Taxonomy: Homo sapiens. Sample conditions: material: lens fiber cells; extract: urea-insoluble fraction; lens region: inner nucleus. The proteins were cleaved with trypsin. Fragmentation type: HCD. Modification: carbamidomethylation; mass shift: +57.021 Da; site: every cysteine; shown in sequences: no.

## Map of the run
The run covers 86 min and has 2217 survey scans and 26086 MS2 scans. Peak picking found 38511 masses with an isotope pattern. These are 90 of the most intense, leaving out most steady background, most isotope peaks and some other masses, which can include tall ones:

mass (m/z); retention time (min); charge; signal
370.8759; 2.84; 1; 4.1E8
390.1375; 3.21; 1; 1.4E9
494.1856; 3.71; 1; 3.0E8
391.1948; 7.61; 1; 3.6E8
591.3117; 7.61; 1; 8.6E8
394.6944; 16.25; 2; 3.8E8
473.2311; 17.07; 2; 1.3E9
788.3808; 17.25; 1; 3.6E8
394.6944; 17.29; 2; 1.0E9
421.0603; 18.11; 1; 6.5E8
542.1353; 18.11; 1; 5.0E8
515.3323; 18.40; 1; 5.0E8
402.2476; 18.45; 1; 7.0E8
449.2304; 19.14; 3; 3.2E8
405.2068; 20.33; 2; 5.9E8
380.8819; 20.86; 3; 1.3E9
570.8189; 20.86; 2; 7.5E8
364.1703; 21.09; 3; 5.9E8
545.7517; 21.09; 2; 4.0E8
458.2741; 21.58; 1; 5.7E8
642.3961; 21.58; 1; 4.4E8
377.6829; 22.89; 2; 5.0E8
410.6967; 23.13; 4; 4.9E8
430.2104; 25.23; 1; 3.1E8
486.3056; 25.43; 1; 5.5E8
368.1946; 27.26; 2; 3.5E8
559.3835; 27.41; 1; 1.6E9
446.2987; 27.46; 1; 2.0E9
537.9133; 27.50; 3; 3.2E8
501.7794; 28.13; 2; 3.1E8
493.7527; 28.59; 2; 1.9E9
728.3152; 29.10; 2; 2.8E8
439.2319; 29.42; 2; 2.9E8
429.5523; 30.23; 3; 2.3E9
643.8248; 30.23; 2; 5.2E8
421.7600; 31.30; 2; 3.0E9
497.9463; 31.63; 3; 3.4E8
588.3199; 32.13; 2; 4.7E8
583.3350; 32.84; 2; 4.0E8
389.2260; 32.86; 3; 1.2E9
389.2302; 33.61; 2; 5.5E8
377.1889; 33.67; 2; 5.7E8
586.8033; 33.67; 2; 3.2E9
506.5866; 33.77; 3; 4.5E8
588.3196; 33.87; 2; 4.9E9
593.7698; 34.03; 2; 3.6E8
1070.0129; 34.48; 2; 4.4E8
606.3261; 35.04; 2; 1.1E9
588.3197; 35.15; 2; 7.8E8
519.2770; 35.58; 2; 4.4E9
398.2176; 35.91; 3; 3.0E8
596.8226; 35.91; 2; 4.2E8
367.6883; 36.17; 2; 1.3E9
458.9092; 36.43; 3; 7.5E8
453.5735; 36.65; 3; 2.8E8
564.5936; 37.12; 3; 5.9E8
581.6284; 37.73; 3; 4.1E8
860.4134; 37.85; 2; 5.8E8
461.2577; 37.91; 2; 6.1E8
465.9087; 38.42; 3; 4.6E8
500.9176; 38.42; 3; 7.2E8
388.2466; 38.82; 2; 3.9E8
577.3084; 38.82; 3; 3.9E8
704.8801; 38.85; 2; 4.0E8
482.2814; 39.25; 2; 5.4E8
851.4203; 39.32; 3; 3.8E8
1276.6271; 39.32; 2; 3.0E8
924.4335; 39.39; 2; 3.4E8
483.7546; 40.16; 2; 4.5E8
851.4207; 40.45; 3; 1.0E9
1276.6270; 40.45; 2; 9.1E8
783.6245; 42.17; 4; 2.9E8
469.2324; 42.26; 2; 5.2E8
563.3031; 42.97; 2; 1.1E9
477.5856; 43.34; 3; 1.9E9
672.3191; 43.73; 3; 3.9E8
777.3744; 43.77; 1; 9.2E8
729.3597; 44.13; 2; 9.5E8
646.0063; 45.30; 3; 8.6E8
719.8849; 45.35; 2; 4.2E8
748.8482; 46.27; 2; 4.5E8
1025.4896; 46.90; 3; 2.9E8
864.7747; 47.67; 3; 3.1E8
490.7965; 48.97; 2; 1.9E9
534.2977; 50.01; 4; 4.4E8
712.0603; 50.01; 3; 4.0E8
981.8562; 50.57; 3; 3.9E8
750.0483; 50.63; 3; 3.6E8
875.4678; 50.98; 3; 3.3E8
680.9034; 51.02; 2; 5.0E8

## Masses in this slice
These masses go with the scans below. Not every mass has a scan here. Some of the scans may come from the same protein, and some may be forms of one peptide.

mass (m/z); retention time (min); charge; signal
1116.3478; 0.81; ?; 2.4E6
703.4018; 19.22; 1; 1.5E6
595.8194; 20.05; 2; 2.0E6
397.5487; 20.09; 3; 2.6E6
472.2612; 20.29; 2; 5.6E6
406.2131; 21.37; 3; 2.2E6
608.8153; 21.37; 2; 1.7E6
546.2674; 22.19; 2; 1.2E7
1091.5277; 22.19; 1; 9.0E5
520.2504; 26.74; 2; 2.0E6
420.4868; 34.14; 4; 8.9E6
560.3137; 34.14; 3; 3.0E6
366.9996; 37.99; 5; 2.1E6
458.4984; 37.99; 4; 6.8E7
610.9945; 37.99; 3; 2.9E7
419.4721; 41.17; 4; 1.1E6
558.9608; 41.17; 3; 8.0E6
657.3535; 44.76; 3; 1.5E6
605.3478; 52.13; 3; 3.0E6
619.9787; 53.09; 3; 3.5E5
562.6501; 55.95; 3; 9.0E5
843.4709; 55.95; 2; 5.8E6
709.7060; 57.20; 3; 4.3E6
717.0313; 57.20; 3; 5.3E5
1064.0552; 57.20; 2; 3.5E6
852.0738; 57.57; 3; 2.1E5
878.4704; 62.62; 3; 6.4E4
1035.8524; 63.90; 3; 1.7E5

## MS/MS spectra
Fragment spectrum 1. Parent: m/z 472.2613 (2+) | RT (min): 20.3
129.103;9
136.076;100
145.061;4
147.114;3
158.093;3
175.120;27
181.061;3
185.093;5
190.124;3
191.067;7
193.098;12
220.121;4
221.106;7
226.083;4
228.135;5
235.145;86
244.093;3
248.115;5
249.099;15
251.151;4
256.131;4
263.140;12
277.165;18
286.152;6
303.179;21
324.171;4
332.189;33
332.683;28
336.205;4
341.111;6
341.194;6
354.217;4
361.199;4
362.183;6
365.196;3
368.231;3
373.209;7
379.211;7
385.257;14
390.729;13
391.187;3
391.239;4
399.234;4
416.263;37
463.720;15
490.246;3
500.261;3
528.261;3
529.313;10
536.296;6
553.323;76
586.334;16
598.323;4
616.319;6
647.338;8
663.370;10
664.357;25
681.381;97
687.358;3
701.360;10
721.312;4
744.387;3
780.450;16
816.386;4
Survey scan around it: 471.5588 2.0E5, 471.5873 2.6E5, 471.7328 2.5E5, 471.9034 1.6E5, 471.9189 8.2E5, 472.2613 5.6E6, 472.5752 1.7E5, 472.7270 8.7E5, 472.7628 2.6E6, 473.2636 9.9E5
Labelled peaks:
y1 175.120
y2 303.179
y3 416.263
y4 553.323
y4^2 277.165
y5 681.381
y5^2 341.194
y6 780.450
y6^2 390.729
b2 263.140
b4 528.261
y1-NH3 158.093
y2-NH3 286.152
y3-NH3 399.234
y4-NH3 536.296
y5-NH3 664.357
y5-NH3^2 332.683
a2 235.145
a4 500.261
internal-VQ 228.135
internal-HL 251.151
internal-VQH 365.196
internal-QHL 379.211
immonium Y 136.076
Sequence: YVQHLQR, very strong, 99%
From: Phosphatidylinositol 4-phosphate 5-kinase-like protein 1 (PIP5KL1, Q5T9C9)
Probable second peptide in the scan: QDDGGSPIR/2 at m/z 472.73, with b2 244.093, y3 385.257, y5 529.313, y6 586.334, y7 701.360, y8 816.386

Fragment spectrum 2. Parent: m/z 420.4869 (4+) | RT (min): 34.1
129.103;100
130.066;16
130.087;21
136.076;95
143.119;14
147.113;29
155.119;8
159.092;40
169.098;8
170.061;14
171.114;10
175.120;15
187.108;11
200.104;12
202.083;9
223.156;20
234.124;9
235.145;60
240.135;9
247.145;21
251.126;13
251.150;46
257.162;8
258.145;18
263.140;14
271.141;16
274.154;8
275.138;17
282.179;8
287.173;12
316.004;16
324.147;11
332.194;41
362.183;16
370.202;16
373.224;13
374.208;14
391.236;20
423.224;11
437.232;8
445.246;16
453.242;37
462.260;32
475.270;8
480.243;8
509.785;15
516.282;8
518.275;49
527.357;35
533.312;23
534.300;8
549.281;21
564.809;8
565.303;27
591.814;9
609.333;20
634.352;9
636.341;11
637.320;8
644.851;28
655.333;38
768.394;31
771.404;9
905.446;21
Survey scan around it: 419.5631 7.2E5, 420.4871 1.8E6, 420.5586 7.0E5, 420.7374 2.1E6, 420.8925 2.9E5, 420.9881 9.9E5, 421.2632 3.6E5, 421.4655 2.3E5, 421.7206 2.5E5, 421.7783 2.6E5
Labelled peaks:
y1 147.113
y3 332.194
y4 518.275
y5 655.333
y7^2 453.242
y8^2 509.785
y10^2 609.333
y11^2 644.851
b3 391.236
b5 533.312
y1-H2O 129.103
y1-NH3 130.087
y2-H2O 257.162
y2-NH3 258.145
y4-NH3^2 251.126
y9-NH3^2 565.303
y11-NH3^2 636.341
b2-H2O 274.154
b2-NH3 275.138
b3-H2O 373.224
b3-NH3 374.208
b4-NH3 445.246
b5-NH3 516.282
internal-VA-CO 143.119
internal-VA 171.114
internal-AQ 200.104
internal-LH-CO 223.156
internal-YV-CO 235.145
internal-LH 251.150
internal-YV 263.140
internal-AAQ 271.141
internal-HW 324.147
internal-LHW 437.232
immonium Y 136.076
immonium W 159.092
Sequence: KYVAAQLHLHWGQK, very strong, 99%
From: Carbonic anhydrase 14 (CA14, Q9ULX7)

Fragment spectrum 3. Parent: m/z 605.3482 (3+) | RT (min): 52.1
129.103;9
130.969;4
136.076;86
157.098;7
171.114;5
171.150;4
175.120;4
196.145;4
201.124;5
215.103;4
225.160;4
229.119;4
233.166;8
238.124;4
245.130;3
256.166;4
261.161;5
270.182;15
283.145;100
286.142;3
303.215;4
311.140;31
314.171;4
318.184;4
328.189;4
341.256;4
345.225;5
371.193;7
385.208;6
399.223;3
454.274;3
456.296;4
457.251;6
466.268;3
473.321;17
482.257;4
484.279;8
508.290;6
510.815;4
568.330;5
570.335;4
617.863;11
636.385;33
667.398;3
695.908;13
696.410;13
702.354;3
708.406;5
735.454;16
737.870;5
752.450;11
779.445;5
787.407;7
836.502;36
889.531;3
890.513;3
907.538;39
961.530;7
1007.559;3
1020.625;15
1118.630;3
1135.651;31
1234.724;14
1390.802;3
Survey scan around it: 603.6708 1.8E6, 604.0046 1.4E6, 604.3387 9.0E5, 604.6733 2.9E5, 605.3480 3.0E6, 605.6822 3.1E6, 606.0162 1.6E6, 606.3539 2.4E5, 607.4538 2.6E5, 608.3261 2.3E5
Labelled peaks:
y2 303.215
y4 473.321
y5 636.385
y6 735.454
y7 836.502
y8 907.538
y8^2 454.274
y9 1020.625
y9^2 510.815
y10 1135.651
y10^2 568.330
y11 1234.724
y11^2 617.863
y12^2 667.398
y13 1390.802
y13^2 695.908
y14^2 752.450
b2 311.140
y1-H2O 129.103
y4-NH3 456.296
y8-H2O 889.531
y8-NH3 890.513
y10-NH3 1118.630
a2 283.145
internal-GV 157.098
internal-LG 171.114
internal-TV 201.124
internal-VD 215.103
internal-DL 229.119
internal-FL-CO 233.166
internal-GVV 256.166
internal-FL 261.161
internal-LGV 270.182
internal-VVD 314.171
internal-FLG 318.184
internal-VDL 328.189
internal-GVVD 371.193
internal-VDLA 399.223
immonium Y 136.076
y13^2+i 696.410
Sequence: YFLGVVDLATVYGLRK, very strong, 99%
From: Phosphatidylinositol 4-phosphate 5-kinase-like protein 1 (PIP5KL1, Q5T9C9)

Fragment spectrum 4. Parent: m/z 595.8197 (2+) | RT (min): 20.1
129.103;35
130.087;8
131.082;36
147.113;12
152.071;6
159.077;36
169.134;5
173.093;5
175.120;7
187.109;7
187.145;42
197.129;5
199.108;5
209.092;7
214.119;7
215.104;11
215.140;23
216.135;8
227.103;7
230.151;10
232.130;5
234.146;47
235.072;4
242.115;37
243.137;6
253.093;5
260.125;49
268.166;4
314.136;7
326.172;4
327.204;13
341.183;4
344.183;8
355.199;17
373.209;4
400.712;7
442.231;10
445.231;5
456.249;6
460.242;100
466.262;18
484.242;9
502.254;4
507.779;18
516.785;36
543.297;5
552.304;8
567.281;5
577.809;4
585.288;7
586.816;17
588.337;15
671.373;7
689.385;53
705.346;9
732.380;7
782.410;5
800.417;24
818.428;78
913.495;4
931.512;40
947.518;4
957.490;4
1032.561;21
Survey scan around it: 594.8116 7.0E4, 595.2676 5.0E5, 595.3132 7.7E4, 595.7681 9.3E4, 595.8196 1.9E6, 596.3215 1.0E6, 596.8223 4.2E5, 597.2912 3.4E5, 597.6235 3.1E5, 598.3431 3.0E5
Labelled peaks:
y1 147.113
y2 234.146
y4 460.242
y5 588.337
y6 689.385
y7 818.428
y8 931.512
y8^2 466.262
y9 1032.561
y9^2 516.785
y10^2 552.304
b2 159.077
b3 260.125
b4 373.209
b5 502.254
b9 957.490
y1-H2O 129.103
y1-NH3 130.087
y2-H2O 216.135
y4-H2O 442.231
y6-H2O 671.373
y7-H2O 800.417
y7-H2O^2 400.712
y8-H2O 913.495
y9-H2O^2 507.779
y10-H2O^2 543.297
b3-H2O 242.115
b4-H2O 355.199
b5-H2O 484.242
b6-H2O 585.288
a2 131.082
a3 232.130
prec-H2O^2 586.816
internal-AT 173.093
internal-TL-CO 187.145
internal-TL-H2O 197.129
internal-PE-CO 199.108
internal-PE-H2O 209.092
internal-TL 215.140
internal-PE 227.103
internal-TK 230.151
internal-LE 243.137
internal-PES 314.136
internal-TLE-H2O 326.172
internal-TKP 327.204
internal-TLE 344.183
internal-TLET 445.231
internal-ETKP 456.249
Sequence: SATLETKPESK, very strong, 99%
From: Interferon gamma receptor 1 (IFNGR1, P15260)

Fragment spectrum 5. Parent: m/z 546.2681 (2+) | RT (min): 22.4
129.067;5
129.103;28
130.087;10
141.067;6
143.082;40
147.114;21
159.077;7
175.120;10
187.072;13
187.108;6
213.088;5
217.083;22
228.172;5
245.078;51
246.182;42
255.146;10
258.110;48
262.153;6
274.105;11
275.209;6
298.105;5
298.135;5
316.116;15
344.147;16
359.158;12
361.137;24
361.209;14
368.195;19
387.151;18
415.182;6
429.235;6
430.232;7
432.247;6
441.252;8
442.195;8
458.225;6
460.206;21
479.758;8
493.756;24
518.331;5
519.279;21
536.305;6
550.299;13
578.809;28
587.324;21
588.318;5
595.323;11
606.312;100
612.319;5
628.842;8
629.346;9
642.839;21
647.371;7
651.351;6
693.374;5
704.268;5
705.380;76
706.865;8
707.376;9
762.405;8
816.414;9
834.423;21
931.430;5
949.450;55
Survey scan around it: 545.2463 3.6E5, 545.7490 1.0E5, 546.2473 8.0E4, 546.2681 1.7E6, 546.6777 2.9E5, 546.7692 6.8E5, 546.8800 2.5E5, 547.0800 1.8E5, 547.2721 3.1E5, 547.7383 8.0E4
Labelled peaks:
y1 147.114
y2 246.182
y3 361.209
y4 432.247
y5 519.279
y6 606.312
y7 705.380
y8 834.423
y9 949.450
b2 143.082
b3 258.110
b4 387.151
y1-H2O 129.103
y1-NH3 130.087
y2-H2O 228.172
y8-H2O 816.414
a4 359.158
internal-SA-H2O 141.067
internal-SA 159.077
internal-AN(deam) 187.072
internal-VS 187.108
internal-N(deam)E-CO 217.083
internal-N(deam)E 245.078
internal-SAD 274.105
internal-AN(deam)E-H2O 298.105
internal-AN(deam)E 316.116
internal-N(deam)EV 344.147
internal-SSAD 361.137
internal-AN(deam)EV 415.182
Sequence: AAN(deam)EVSSADVK, very strong, 99%
From: Limbic system-associated membrane protein (LSAMP, Q13449)

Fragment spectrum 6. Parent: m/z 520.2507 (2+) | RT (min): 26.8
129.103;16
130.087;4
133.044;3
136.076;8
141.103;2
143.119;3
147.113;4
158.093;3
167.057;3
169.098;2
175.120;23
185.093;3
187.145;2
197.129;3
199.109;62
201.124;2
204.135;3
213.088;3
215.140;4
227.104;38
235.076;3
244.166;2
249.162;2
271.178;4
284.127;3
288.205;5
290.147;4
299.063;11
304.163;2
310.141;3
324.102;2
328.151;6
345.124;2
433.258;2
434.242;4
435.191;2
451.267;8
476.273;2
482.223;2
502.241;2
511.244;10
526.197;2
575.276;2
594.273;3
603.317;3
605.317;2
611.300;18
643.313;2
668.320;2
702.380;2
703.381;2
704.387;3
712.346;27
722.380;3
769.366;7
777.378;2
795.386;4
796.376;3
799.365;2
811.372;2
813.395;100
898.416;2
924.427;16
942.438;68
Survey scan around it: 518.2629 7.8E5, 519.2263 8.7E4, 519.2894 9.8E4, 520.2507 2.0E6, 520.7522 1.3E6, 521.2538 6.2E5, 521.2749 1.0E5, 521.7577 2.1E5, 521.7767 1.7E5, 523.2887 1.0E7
Labelled peaks:
y1 175.120
y2 288.205
y3 451.267
y4 611.300
y5 712.346
y6 813.395
y7 942.438
b2 227.104
b3 328.151
y1-NH3 158.093
y2-NH3 271.178
y3-H2O 433.258
y3-NH3 434.242
y4-NH3 594.273
y6-H2O 795.386
y6-NH3 796.376
y7-H2O 924.427
b3-H2O 310.141
a2 199.109
prec-H2O^2 511.244
internal-CY 324.102
internal-TTCY 526.197
immonium C(cam) 133.044
immonium Y 136.076
Sequence: PETTCYIR, very strong, 99%
From: Interferon gamma receptor 1 (IFNGR1, P15260)

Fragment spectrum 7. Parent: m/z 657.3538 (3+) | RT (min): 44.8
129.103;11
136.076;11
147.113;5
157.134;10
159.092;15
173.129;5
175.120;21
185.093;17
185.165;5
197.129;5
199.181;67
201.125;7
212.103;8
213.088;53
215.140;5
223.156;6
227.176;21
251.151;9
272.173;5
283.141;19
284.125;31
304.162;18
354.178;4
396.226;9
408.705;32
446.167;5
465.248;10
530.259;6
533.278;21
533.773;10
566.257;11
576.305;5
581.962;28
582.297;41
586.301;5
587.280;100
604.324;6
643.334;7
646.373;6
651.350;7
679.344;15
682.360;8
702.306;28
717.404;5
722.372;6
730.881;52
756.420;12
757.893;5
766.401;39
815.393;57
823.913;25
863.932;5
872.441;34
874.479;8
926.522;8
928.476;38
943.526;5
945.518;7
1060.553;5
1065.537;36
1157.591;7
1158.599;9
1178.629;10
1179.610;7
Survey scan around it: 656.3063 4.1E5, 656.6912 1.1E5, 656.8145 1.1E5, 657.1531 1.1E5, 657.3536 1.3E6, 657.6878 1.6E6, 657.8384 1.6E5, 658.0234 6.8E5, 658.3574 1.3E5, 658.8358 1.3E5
Labelled peaks:
y1 175.120
y2 304.162
y4 530.259
y5 587.280
y6 702.306
y7 815.393
y8 928.476
y9 1065.537
y10 1178.629
y12^2 682.360
y13^2 730.881
y14^2 766.401
y15^2 823.913
y16^2 872.441
y16^3 581.962
b2 227.176
y13-NH3^2 722.372
y14-NH3^2 757.893
y16-NH3^2 863.932
a2 199.181
prec-H2O^3 651.350
internal-PD-CO 185.093
internal-PN 212.103
internal-PD 213.088
internal-LH-CO 223.156
internal-LH 251.151
internal-APN 283.141
internal-PDA 284.125
internal-APNA 354.178
internal-PNAL 396.226
internal-PDAPNA 566.257
internal-PNALHI 646.373
y16^3+i 582.297
Sequence: LLPDAPNALHILDGPEQ(deam)R, very strong, 99%
From: Phosphatidylinositol 4-phosphate 5-kinase-like protein 1 (PIP5KL1, Q5T9C9)

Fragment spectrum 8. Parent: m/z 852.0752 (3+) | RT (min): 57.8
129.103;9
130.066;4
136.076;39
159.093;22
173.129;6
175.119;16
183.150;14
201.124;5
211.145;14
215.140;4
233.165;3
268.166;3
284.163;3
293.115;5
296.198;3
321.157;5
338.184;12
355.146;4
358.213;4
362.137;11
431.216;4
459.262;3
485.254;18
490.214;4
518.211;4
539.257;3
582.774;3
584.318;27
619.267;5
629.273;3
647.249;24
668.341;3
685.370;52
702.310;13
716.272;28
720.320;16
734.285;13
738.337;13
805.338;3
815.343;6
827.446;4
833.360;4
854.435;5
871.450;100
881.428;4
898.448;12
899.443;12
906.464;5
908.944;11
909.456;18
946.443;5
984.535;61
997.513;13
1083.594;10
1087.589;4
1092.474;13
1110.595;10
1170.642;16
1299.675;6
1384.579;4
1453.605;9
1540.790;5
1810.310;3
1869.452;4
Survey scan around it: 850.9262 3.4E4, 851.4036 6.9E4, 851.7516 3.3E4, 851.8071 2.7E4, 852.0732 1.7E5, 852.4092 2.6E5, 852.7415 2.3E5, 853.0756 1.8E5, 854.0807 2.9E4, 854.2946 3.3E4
Labelled peaks:
y1 175.119
y2 338.184
y3 485.254
y4 584.318
y5 685.370
y6 871.450
y7 984.535
y8 1083.594
y9 1170.642
y10 1299.675
y14^2 908.944
b7 738.337
b10 1092.474
b12 1384.579
y2-NH3 321.157
y5-NH3 668.341
b7-H2O 720.320
b13-H2O 1453.605
internal-SL-CO 173.129
internal-SL 201.124
internal-LT 215.140
internal-YQ(deam) 293.115
internal-PPC 355.146
internal-PPCY 518.211
internal-PPCYQ(deam) 647.249
internal-PPCYQ(deam)S 734.285
immonium Y 136.076
immonium W 159.093
Sequence: YN(deam)GSLTTPPCYQ(deam)SVLWTVFYR, strong, 95%
From: Carbonic anhydrase 14 (CA14, Q9ULX7)

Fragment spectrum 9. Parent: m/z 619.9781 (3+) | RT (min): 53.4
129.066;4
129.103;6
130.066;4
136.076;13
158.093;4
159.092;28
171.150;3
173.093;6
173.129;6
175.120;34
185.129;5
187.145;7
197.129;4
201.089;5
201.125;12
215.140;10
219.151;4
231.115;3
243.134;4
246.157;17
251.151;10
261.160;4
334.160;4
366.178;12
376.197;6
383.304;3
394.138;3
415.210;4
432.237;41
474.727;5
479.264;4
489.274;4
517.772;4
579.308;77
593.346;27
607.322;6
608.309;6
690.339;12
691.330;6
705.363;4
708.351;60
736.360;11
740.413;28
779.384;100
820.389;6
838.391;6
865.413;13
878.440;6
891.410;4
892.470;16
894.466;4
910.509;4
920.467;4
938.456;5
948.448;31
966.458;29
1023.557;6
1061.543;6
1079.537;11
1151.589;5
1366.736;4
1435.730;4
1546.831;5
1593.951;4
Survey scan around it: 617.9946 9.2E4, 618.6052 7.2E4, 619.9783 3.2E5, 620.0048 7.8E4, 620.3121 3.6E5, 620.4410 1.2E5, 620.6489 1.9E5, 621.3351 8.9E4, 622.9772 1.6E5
Labelled peaks:
y1 175.120
y2 246.157
y3 432.237
y4 579.308
y5 708.351
y6 779.384
y7 892.470
b2 129.066
b6 607.322
b7 736.360
b8 865.413
b9 966.458
b10 1079.537
y1-NH3 158.093
y3-NH3 415.210
y5-H2O 690.339
y5-NH3 691.330
b9-H2O 948.448
b9-H2O^2 474.727
b10-H2O 1061.543
a9 938.456
internal-AE-CO 173.093
internal-LA 185.129
internal-TL-CO 187.145
internal-TL-H2O 197.129
internal-AE 201.089
internal-TL 215.140
internal-LE 243.134
internal-LH 251.151
internal-N(deam)LH 366.178
internal-N(deam)LHL 479.264
immonium W 159.092
Sequence: GAN(deam)LHLEETLAEFWAR, strong, 95%
From: Glypican-1 (GPC1, P35052)

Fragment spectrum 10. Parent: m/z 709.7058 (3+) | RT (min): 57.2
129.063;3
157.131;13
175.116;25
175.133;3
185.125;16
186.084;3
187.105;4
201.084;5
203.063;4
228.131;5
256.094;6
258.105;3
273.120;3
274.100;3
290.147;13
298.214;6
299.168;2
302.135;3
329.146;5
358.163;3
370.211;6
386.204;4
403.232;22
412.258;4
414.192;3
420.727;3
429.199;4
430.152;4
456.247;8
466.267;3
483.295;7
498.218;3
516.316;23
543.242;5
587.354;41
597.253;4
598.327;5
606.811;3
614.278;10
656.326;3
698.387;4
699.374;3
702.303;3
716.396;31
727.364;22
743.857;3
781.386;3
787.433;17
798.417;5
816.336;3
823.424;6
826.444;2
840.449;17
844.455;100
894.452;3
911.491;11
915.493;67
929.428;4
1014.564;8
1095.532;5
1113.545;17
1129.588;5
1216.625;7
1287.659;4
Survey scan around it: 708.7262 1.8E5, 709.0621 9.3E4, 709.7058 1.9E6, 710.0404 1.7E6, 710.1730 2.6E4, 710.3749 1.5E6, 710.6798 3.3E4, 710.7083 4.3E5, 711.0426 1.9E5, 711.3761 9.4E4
Labelled peaks:
y2 290.147
y3 403.232
y4 516.316
y5 587.354
y6 716.396
y7 787.433
y8 844.455
y9 915.493
y10 1014.564
y11 1129.588
y12 1216.625
y13 1287.659
b3 298.214
b4 412.258
b5 483.295
b6 598.327
b7 727.364
b8 840.449
b9 911.491
b11 1113.545
y2-NH3 273.120
y3-NH3 386.204
y6-H2O 698.387
y6-NH3 699.374
y8-H2O 826.444
b5-NH3 466.267
b8-NH3 823.424
b9-NH3 894.452
b11-H2O 1095.532
internal-SDV 302.135
internal-AGAE 329.146
internal-DEL 358.163
internal-ADEL 429.199
Sequence: ALINADELASDVAGAEALLDR, very strong, 99%
From: Spectrin alpha chain, non-erythrocytic 1 (SPTAN1, Q13813)

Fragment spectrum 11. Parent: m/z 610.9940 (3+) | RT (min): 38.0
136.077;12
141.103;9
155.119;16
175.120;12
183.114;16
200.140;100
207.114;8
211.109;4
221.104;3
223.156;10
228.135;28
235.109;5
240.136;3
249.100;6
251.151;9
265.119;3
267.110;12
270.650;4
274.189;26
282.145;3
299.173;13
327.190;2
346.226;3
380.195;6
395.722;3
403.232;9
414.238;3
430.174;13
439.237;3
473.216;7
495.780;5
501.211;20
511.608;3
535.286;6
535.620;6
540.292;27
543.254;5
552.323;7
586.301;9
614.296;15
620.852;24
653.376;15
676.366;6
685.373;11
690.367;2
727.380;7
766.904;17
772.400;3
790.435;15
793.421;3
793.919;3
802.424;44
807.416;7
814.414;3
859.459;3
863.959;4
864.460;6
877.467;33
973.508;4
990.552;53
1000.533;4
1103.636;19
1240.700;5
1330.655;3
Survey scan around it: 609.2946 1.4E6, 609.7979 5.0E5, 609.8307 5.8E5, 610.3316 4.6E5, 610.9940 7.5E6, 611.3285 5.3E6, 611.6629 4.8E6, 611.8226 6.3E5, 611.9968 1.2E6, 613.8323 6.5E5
Labelled peaks:
y1 175.120
y2 274.189
y3 403.232
y4 540.292
y4^2 270.650
y5 653.376
y5^2 327.190
y6 790.435
y6^2 395.722
y7 877.467
y7^2 439.237
y8 990.552
y8^2 495.780
y9 1103.636
y9^2 552.323
y10 1240.700
y10^2 620.852
y11^2 685.373
y12^2 766.904
y12^3 511.608
y13^2 802.424
y13^3 535.286
b2 228.135
b3 299.173
y7-H2O 859.459
y11-H2O^2 676.366
y13-H2O^2 793.421
b2-NH3 211.109
b3-NH3 282.145
a2 200.140
internal-AY-CO 207.114
internal-HI-CO 223.156
internal-AY 235.109
internal-EH-H2O 249.100
internal-HI 251.151
internal-EH 267.110
internal-EHI 380.195
internal-YEH 430.174
internal-AYEH 501.211
immonium Y 136.077
y13^3+i 535.620
y13-H2O^2+i 793.919
Sequence: NIAYEHILSHLHEVR, very strong, 99%
From: Carbonic anhydrase 14 (CA14, Q9ULX7)

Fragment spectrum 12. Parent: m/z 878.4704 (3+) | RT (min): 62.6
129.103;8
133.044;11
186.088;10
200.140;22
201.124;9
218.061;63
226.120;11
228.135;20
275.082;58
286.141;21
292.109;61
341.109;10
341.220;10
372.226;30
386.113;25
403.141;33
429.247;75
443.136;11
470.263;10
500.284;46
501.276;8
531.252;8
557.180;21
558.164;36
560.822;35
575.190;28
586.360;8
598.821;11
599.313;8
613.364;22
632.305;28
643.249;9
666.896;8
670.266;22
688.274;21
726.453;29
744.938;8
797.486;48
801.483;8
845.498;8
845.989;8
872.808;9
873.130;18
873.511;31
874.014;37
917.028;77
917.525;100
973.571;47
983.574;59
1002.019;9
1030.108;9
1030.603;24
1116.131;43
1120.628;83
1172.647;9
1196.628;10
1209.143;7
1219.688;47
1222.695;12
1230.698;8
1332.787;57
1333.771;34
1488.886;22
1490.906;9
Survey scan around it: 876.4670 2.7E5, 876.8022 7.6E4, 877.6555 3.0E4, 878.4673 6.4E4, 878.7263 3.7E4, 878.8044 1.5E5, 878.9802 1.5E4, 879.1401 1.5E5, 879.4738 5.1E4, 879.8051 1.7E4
Labelled peaks:
y3 372.226
y4 429.247
y5 500.284
y6 613.364
y7 726.453
y8 797.486
y9 983.574
y10 1120.628
y10^2 560.822
y11 1219.688
y12 1332.787
y12^2 666.896
y14 1488.886
y14^2 744.938
y15^2 801.483
y17^2 873.511
y18^2 917.028
y19^2 973.571
y20^2 1030.108
y22^2 1116.131
b2 218.061
b3 275.082
b4 403.141
b6 575.190
b7 688.274
y1-H2O 129.103
b4-NH3 386.113
b5-NH3 443.136
b6-H2O 557.180
b6-NH3 558.164
b7-H2O 670.266
b20-H2O^2 1002.019
a1 133.044
internal-GQ 186.088
internal-LS 201.124
internal-PQ 226.120
internal-GDL 286.141
y17^2+i 874.014
y18^2+i 917.525
Sequence: CGGQGDLLSGSLGVLVHWALLAGPQK, very strong, 99%
From: ATP-dependent (S)-NAD(P)H-hydrate dehydratase (NAXD, Q8IW45)

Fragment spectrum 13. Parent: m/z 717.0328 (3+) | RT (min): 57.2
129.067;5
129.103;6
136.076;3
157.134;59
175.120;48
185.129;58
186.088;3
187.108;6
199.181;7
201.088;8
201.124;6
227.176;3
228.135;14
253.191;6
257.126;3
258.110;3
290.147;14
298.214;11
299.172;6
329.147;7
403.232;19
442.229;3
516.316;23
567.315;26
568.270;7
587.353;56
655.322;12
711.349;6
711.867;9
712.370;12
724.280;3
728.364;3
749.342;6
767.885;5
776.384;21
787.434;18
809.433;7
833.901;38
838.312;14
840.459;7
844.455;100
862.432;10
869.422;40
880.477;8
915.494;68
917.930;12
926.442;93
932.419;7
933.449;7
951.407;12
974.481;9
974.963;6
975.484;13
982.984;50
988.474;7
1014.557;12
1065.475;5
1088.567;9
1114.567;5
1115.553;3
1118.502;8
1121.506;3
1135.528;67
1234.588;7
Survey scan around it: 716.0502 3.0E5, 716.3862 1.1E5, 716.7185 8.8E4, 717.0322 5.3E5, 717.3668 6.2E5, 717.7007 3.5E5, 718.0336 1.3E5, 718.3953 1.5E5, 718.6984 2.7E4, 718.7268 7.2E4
Compared with scan 10, the neutral mass is about 21.98 Da heavier. Shared peaks include that scan's y2, y3, y4, y5, y7, y8, y9 and y10. Shifted by that mass: scan 10's b11 to 1135.528.
Labelled peaks:
y1 175.120
y2 290.147
y3 403.232
y4 516.316
y5 587.353
y7 787.434
y8 844.455
y9 915.494
y10 1014.557
y13^2 655.322
y14^2 711.867
y15^2 776.384
y16^2 833.901
y17^2 869.422
y18^2 926.442
y19^2 982.984
b2 185.129
b3 298.214
b11 1135.528
b12 1234.588
y18-NH3^2 917.930
b11-NH3 1118.502
a2 157.134
internal-AG 129.067
internal-NA 186.088
internal-LI-CO 199.181
internal-AE 201.088
internal-LI 227.176
internal-IN 228.135
internal-GAE 258.110
internal-INA 299.172
internal-AGAE 329.147
y14^2+i 712.370
Sequence: ALINADELASDVAGAEALLDR and a sodium ion in place of a proton (+21.982 Da), position not fixed by the fragments, strong, 90%
From: Spectrin alpha chain, non-erythrocytic 1 (SPTAN1, Q13813)

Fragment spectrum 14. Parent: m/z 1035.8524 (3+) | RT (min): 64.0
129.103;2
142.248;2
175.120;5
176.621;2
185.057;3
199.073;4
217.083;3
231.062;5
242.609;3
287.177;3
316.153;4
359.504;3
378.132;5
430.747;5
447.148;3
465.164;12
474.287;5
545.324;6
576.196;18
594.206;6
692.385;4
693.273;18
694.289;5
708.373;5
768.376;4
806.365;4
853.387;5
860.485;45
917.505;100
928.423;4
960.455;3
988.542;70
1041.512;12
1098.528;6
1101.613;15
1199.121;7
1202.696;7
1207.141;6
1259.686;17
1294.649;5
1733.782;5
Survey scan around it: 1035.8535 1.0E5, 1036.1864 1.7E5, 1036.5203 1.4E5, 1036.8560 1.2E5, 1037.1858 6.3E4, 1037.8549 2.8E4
Labelled peaks:
y1 175.120
y3 474.287
y4 545.324
y5 692.385
y7 860.485
y7^2 430.747
y8 917.505
y9 988.542
y10 1101.613
y12 1259.686
y22^2 1207.141
b2 231.062
b3 378.132
b4 465.164
b5 594.206
b6 693.273
b7 806.365
b15 1733.782
b4-H2O 447.148
b5-H2O 576.196
internal-SE-H2O 199.073
internal-SE 217.083
internal-SEV 316.153
Sequence: DDFSEVLTQVHEGFELGTLAGPAFAWLR, very strong, 99%
From: Phosphatidylinositol 4-phosphate 5-kinase-like protein 1 (PIP5KL1, Q5T9C9)

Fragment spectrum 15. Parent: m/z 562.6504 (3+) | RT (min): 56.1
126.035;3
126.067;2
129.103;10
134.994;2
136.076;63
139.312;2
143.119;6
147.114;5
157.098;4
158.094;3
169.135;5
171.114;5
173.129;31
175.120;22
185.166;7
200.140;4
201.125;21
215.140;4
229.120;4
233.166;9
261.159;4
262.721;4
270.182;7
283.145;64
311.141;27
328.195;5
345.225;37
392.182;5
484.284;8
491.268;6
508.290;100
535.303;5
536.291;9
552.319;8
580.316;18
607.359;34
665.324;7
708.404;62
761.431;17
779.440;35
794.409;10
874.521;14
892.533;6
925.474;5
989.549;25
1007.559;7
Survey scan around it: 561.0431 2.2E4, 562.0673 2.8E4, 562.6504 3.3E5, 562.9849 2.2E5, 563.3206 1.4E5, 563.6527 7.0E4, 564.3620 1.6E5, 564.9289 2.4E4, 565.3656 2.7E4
Relative to scan 3, this peptide measures about 128.09 Da lighter. Shared peaks include scan 3's b2. Moved by the same mass: that scan's y2 to 175.120 (y1 here), y4 to 345.225 (y3 here), y5 to 508.290 (y4 here), y6 to 607.359 (y5 here), y7 to 708.404 (y6 here).
Labelled peaks:
y1 175.120
y3 345.225
y4 508.290
y5 607.359
y6 708.404
y7 779.440
y8 892.533
y9 1007.559
b2 311.141
b5 580.316
b7 794.409
y1-NH3 158.094
y3-NH3 328.195
y4-NH3 491.268
y7-H2O 761.431
y8-H2O 874.521
y9-H2O 989.549
a2 283.145
a5 552.319
internal-GV-CO 129.103
internal-LG-CO 143.119
internal-GV 157.098
internal-LG 171.114
internal-TV-CO 173.129
internal-TV 201.125
internal-DL 229.120
internal-FL-CO 233.166
internal-FL 261.159
internal-LGV 270.182
immonium Y 136.076
Sequence: YFLGVVDLATVYGLR, very strong, 99%
From: Phosphatidylinositol 4-phosphate 5-kinase-like protein 1 (PIP5KL1, Q5T9C9)

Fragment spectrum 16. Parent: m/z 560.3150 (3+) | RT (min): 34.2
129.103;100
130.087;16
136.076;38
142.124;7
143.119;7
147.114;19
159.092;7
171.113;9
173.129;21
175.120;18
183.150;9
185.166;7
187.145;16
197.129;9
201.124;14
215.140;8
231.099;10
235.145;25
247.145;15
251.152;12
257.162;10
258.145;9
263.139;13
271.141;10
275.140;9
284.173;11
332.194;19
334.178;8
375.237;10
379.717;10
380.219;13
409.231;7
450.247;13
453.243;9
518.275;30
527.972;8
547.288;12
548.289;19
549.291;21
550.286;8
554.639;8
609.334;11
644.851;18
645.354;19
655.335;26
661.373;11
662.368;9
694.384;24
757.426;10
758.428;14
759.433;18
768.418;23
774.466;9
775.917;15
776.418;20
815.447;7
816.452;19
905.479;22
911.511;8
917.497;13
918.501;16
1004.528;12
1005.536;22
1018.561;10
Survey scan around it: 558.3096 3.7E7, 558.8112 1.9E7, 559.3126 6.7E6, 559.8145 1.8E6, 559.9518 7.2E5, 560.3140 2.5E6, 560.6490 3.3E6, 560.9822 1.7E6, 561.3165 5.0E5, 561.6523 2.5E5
Same neutral mass as scan 2, in a different charge state and at about the same time. The peaks in common include that scan's y1, y3, y4, y5, y7^2, y10^2 and y11^2.
Labelled peaks:
y1 147.114
y3 332.194
y4 518.275
y5 655.335
y6 768.418
y7 905.479
y7^2 453.243
y8 1018.561
y10^2 609.334
y11^2 644.851
y12^2 694.384
y13^2 775.917
b6 661.373
b8 911.511
y1-H2O 129.103
y1-NH3 130.087
y2-H2O 257.162
y2-NH3 258.145
b2-NH3 275.140
b7-NH3 757.426
prec-NH3^3 554.639
internal-AAQ 271.141
internal-YVA 334.178
internal-AQLH 450.247
immonium Y 136.076
immonium W 159.092
y11^2+i 645.354
y13^2+i 776.418
Sequence: KYVAAQLHLHWGQK, very strong, 99%
From: Carbonic anhydrase 14 (CA14, Q9ULX7)

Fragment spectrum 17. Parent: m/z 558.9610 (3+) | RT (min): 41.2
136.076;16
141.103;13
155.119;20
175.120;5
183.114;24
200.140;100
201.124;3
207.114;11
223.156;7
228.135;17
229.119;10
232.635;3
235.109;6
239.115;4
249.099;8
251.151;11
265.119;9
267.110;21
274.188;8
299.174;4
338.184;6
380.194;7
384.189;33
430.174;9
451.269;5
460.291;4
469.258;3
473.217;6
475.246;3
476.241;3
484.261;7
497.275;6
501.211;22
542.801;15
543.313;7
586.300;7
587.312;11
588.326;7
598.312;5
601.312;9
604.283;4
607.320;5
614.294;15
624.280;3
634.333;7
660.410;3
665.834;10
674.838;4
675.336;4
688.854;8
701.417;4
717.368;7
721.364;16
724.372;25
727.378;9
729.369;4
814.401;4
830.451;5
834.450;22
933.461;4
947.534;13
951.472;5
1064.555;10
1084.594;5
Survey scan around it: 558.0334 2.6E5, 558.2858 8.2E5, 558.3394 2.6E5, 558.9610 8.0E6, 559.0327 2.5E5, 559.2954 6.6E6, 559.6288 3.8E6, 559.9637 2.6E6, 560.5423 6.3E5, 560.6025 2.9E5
Compared with scan 11, this peptide measures about 156.10 Da lighter. Shared peaks include scan 11's b2 and b3. Shifted by that mass: scan 11's y4 to 384.189 (y3 here), y5 to 497.275 (y4 here), y6 to 634.333 (y5 here), y7 to 721.364 (y6 here), y8 to 834.450 (y7 here).
Labelled peaks:
y3 384.189
y4 497.275
y5 634.333
y6 721.364
y7 834.450
y8 947.534
y9 1084.594
y9^2 542.801
y10^2 607.320
y11^2 688.854
y12^2 724.372
b2 228.135
b3 299.174
y2-H2O 229.119
y10-H2O^2 598.312
a2 200.140
internal-LS-H2O 183.114
internal-LS 201.124
internal-AY-CO 207.114
internal-HI-CO 223.156
internal-AY 235.109
internal-EH-CO 239.115
internal-EH-H2O 249.099
internal-HI 251.151
internal-EH 267.110
internal-LSH 338.184
internal-EHI 380.194
internal-YEH 430.174
internal-HILS 451.269
internal-SHLH 475.246
internal-AYEH 501.211
immonium Y 136.076
Sequence: NIAYEHILSHLHEV, very strong, 99%
From: Carbonic anhydrase 14 (CA14, Q9ULX7)

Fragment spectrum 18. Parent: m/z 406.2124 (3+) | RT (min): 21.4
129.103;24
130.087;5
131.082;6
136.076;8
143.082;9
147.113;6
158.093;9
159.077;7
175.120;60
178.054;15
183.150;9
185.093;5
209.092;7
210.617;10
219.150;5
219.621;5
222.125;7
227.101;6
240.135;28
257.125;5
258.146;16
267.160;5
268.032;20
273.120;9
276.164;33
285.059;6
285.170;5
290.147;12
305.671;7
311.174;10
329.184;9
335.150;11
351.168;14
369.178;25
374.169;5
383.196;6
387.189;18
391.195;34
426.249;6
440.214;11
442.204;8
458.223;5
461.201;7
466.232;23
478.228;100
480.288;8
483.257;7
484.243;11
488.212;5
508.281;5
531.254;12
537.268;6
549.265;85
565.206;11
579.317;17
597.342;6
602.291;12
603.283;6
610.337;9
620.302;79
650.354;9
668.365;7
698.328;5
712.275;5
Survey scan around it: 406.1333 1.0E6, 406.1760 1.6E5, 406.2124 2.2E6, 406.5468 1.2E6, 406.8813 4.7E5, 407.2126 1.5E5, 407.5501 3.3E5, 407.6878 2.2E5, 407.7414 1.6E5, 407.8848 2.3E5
Labelled peaks:
y1 175.120
y2 290.147
y3 391.195
y4 478.228
y5 549.265
y6 620.302
b2 258.146
b3 387.189
b4 484.243
b6 668.365
y1-NH3 158.093
y2-NH3 273.120
y3-NH3 374.169
y4-NH3 461.201
y5-H2O 531.254
y6-H2O 602.291
b2-H2O 240.135
b3-H2O 369.178
b3-H2O^2 185.093
b4-H2O 466.232
b5-H2O 579.317
b6-H2O 650.354
internal-AS-CO 131.082
internal-AA 143.082
internal-AS 159.077
internal-EP-H2O 209.092
internal-EP 227.101
Sequence: EKEPIAASTN(deam)R, very strong, 99%
From: Spectrin alpha chain, non-erythrocytic 1 (SPTAN1, Q13813)

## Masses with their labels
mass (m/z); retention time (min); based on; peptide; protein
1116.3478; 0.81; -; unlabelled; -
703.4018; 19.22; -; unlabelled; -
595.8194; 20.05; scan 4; SATLETKPESK; IFNGR1
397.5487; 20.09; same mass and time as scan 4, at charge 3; SATLETKPESK; IFNGR1
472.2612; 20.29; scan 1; YVQHLQR; PIP5KL1
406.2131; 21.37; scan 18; EKEPIAASTN(deam)R; SPTAN1
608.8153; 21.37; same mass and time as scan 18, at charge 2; EKEPIAASTN(deam)R; SPTAN1
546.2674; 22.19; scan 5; AAN(deam)EVSSADVK; LSAMP
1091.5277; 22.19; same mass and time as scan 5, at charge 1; AAN(deam)EVSSADVK; LSAMP
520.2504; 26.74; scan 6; PETTCYIR; IFNGR1
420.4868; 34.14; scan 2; KYVAAQLHLHWGQK; CA14
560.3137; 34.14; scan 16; KYVAAQLHLHWGQK; CA14
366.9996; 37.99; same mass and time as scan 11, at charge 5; NIAYEHILSHLHEVR; CA14
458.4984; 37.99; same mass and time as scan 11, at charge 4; NIAYEHILSHLHEVR; CA14
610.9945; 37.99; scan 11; NIAYEHILSHLHEVR; CA14
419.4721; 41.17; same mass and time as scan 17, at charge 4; NIAYEHILSHLHEV; CA14
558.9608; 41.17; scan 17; NIAYEHILSHLHEV; CA14
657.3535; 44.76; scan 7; LLPDAPNALHILDGPEQ(deam)R; PIP5KL1
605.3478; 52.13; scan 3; YFLGVVDLATVYGLRK; PIP5KL1
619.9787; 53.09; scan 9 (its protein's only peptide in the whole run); GAN(deam)LHLEETLAEFWAR; GPC1 (rests on one peptide)
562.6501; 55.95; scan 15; YFLGVVDLATVYGLR; PIP5KL1
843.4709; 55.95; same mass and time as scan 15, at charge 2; YFLGVVDLATVYGLR; PIP5KL1
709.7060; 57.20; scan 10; ALINADELASDVAGAEALLDR; SPTAN1
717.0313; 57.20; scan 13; ALINADELASDVAGAEALLDR + a sodium ion in place of a proton (+21.982 Da) (site open); SPTAN1
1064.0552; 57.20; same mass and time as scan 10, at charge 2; ALINADELASDVAGAEALLDR; SPTAN1
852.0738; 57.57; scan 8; YN(deam)GSLTTPPCYQ(deam)SVLWTVFYR; CA14
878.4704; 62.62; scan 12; CGGQGDLLSGSLGVLVHWALLAGPQK; NAXD
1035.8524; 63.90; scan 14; DDFSEVLTQVHEGFELGTLAGPAFAWLR; PIP5KL1

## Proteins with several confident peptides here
- Scans 1, 3, 7, 14 and 15: 5 peptides of Phosphatidylinositol 4-phosphate 5-kinase-like protein 1 (PIP5KL1, Q5T9C9). These scans cover residues 82-109, 170-176 and 324-357 of its 394 residues.
- Scans 2, 8, 11, 16 and 17: 4 peptides of Carbonic anhydrase 14 (CA14, Q9ULX7). These scans cover residues 102-115, 171-185 and 212-232 of its 337 residues.
- Scans 4 and 6: 2 peptides of Interferon gamma receptor 1 (IFNGR1, P15260). These scans cover residues 163-170 and 293-303 of its 489 residues.
- Scans 10, 13 and 18: 2 peptides of Spectrin alpha chain, non-erythrocytic 1 (SPTAN1, Q13813). These scans cover residues 382-402 and 802-812 of its 2472 residues.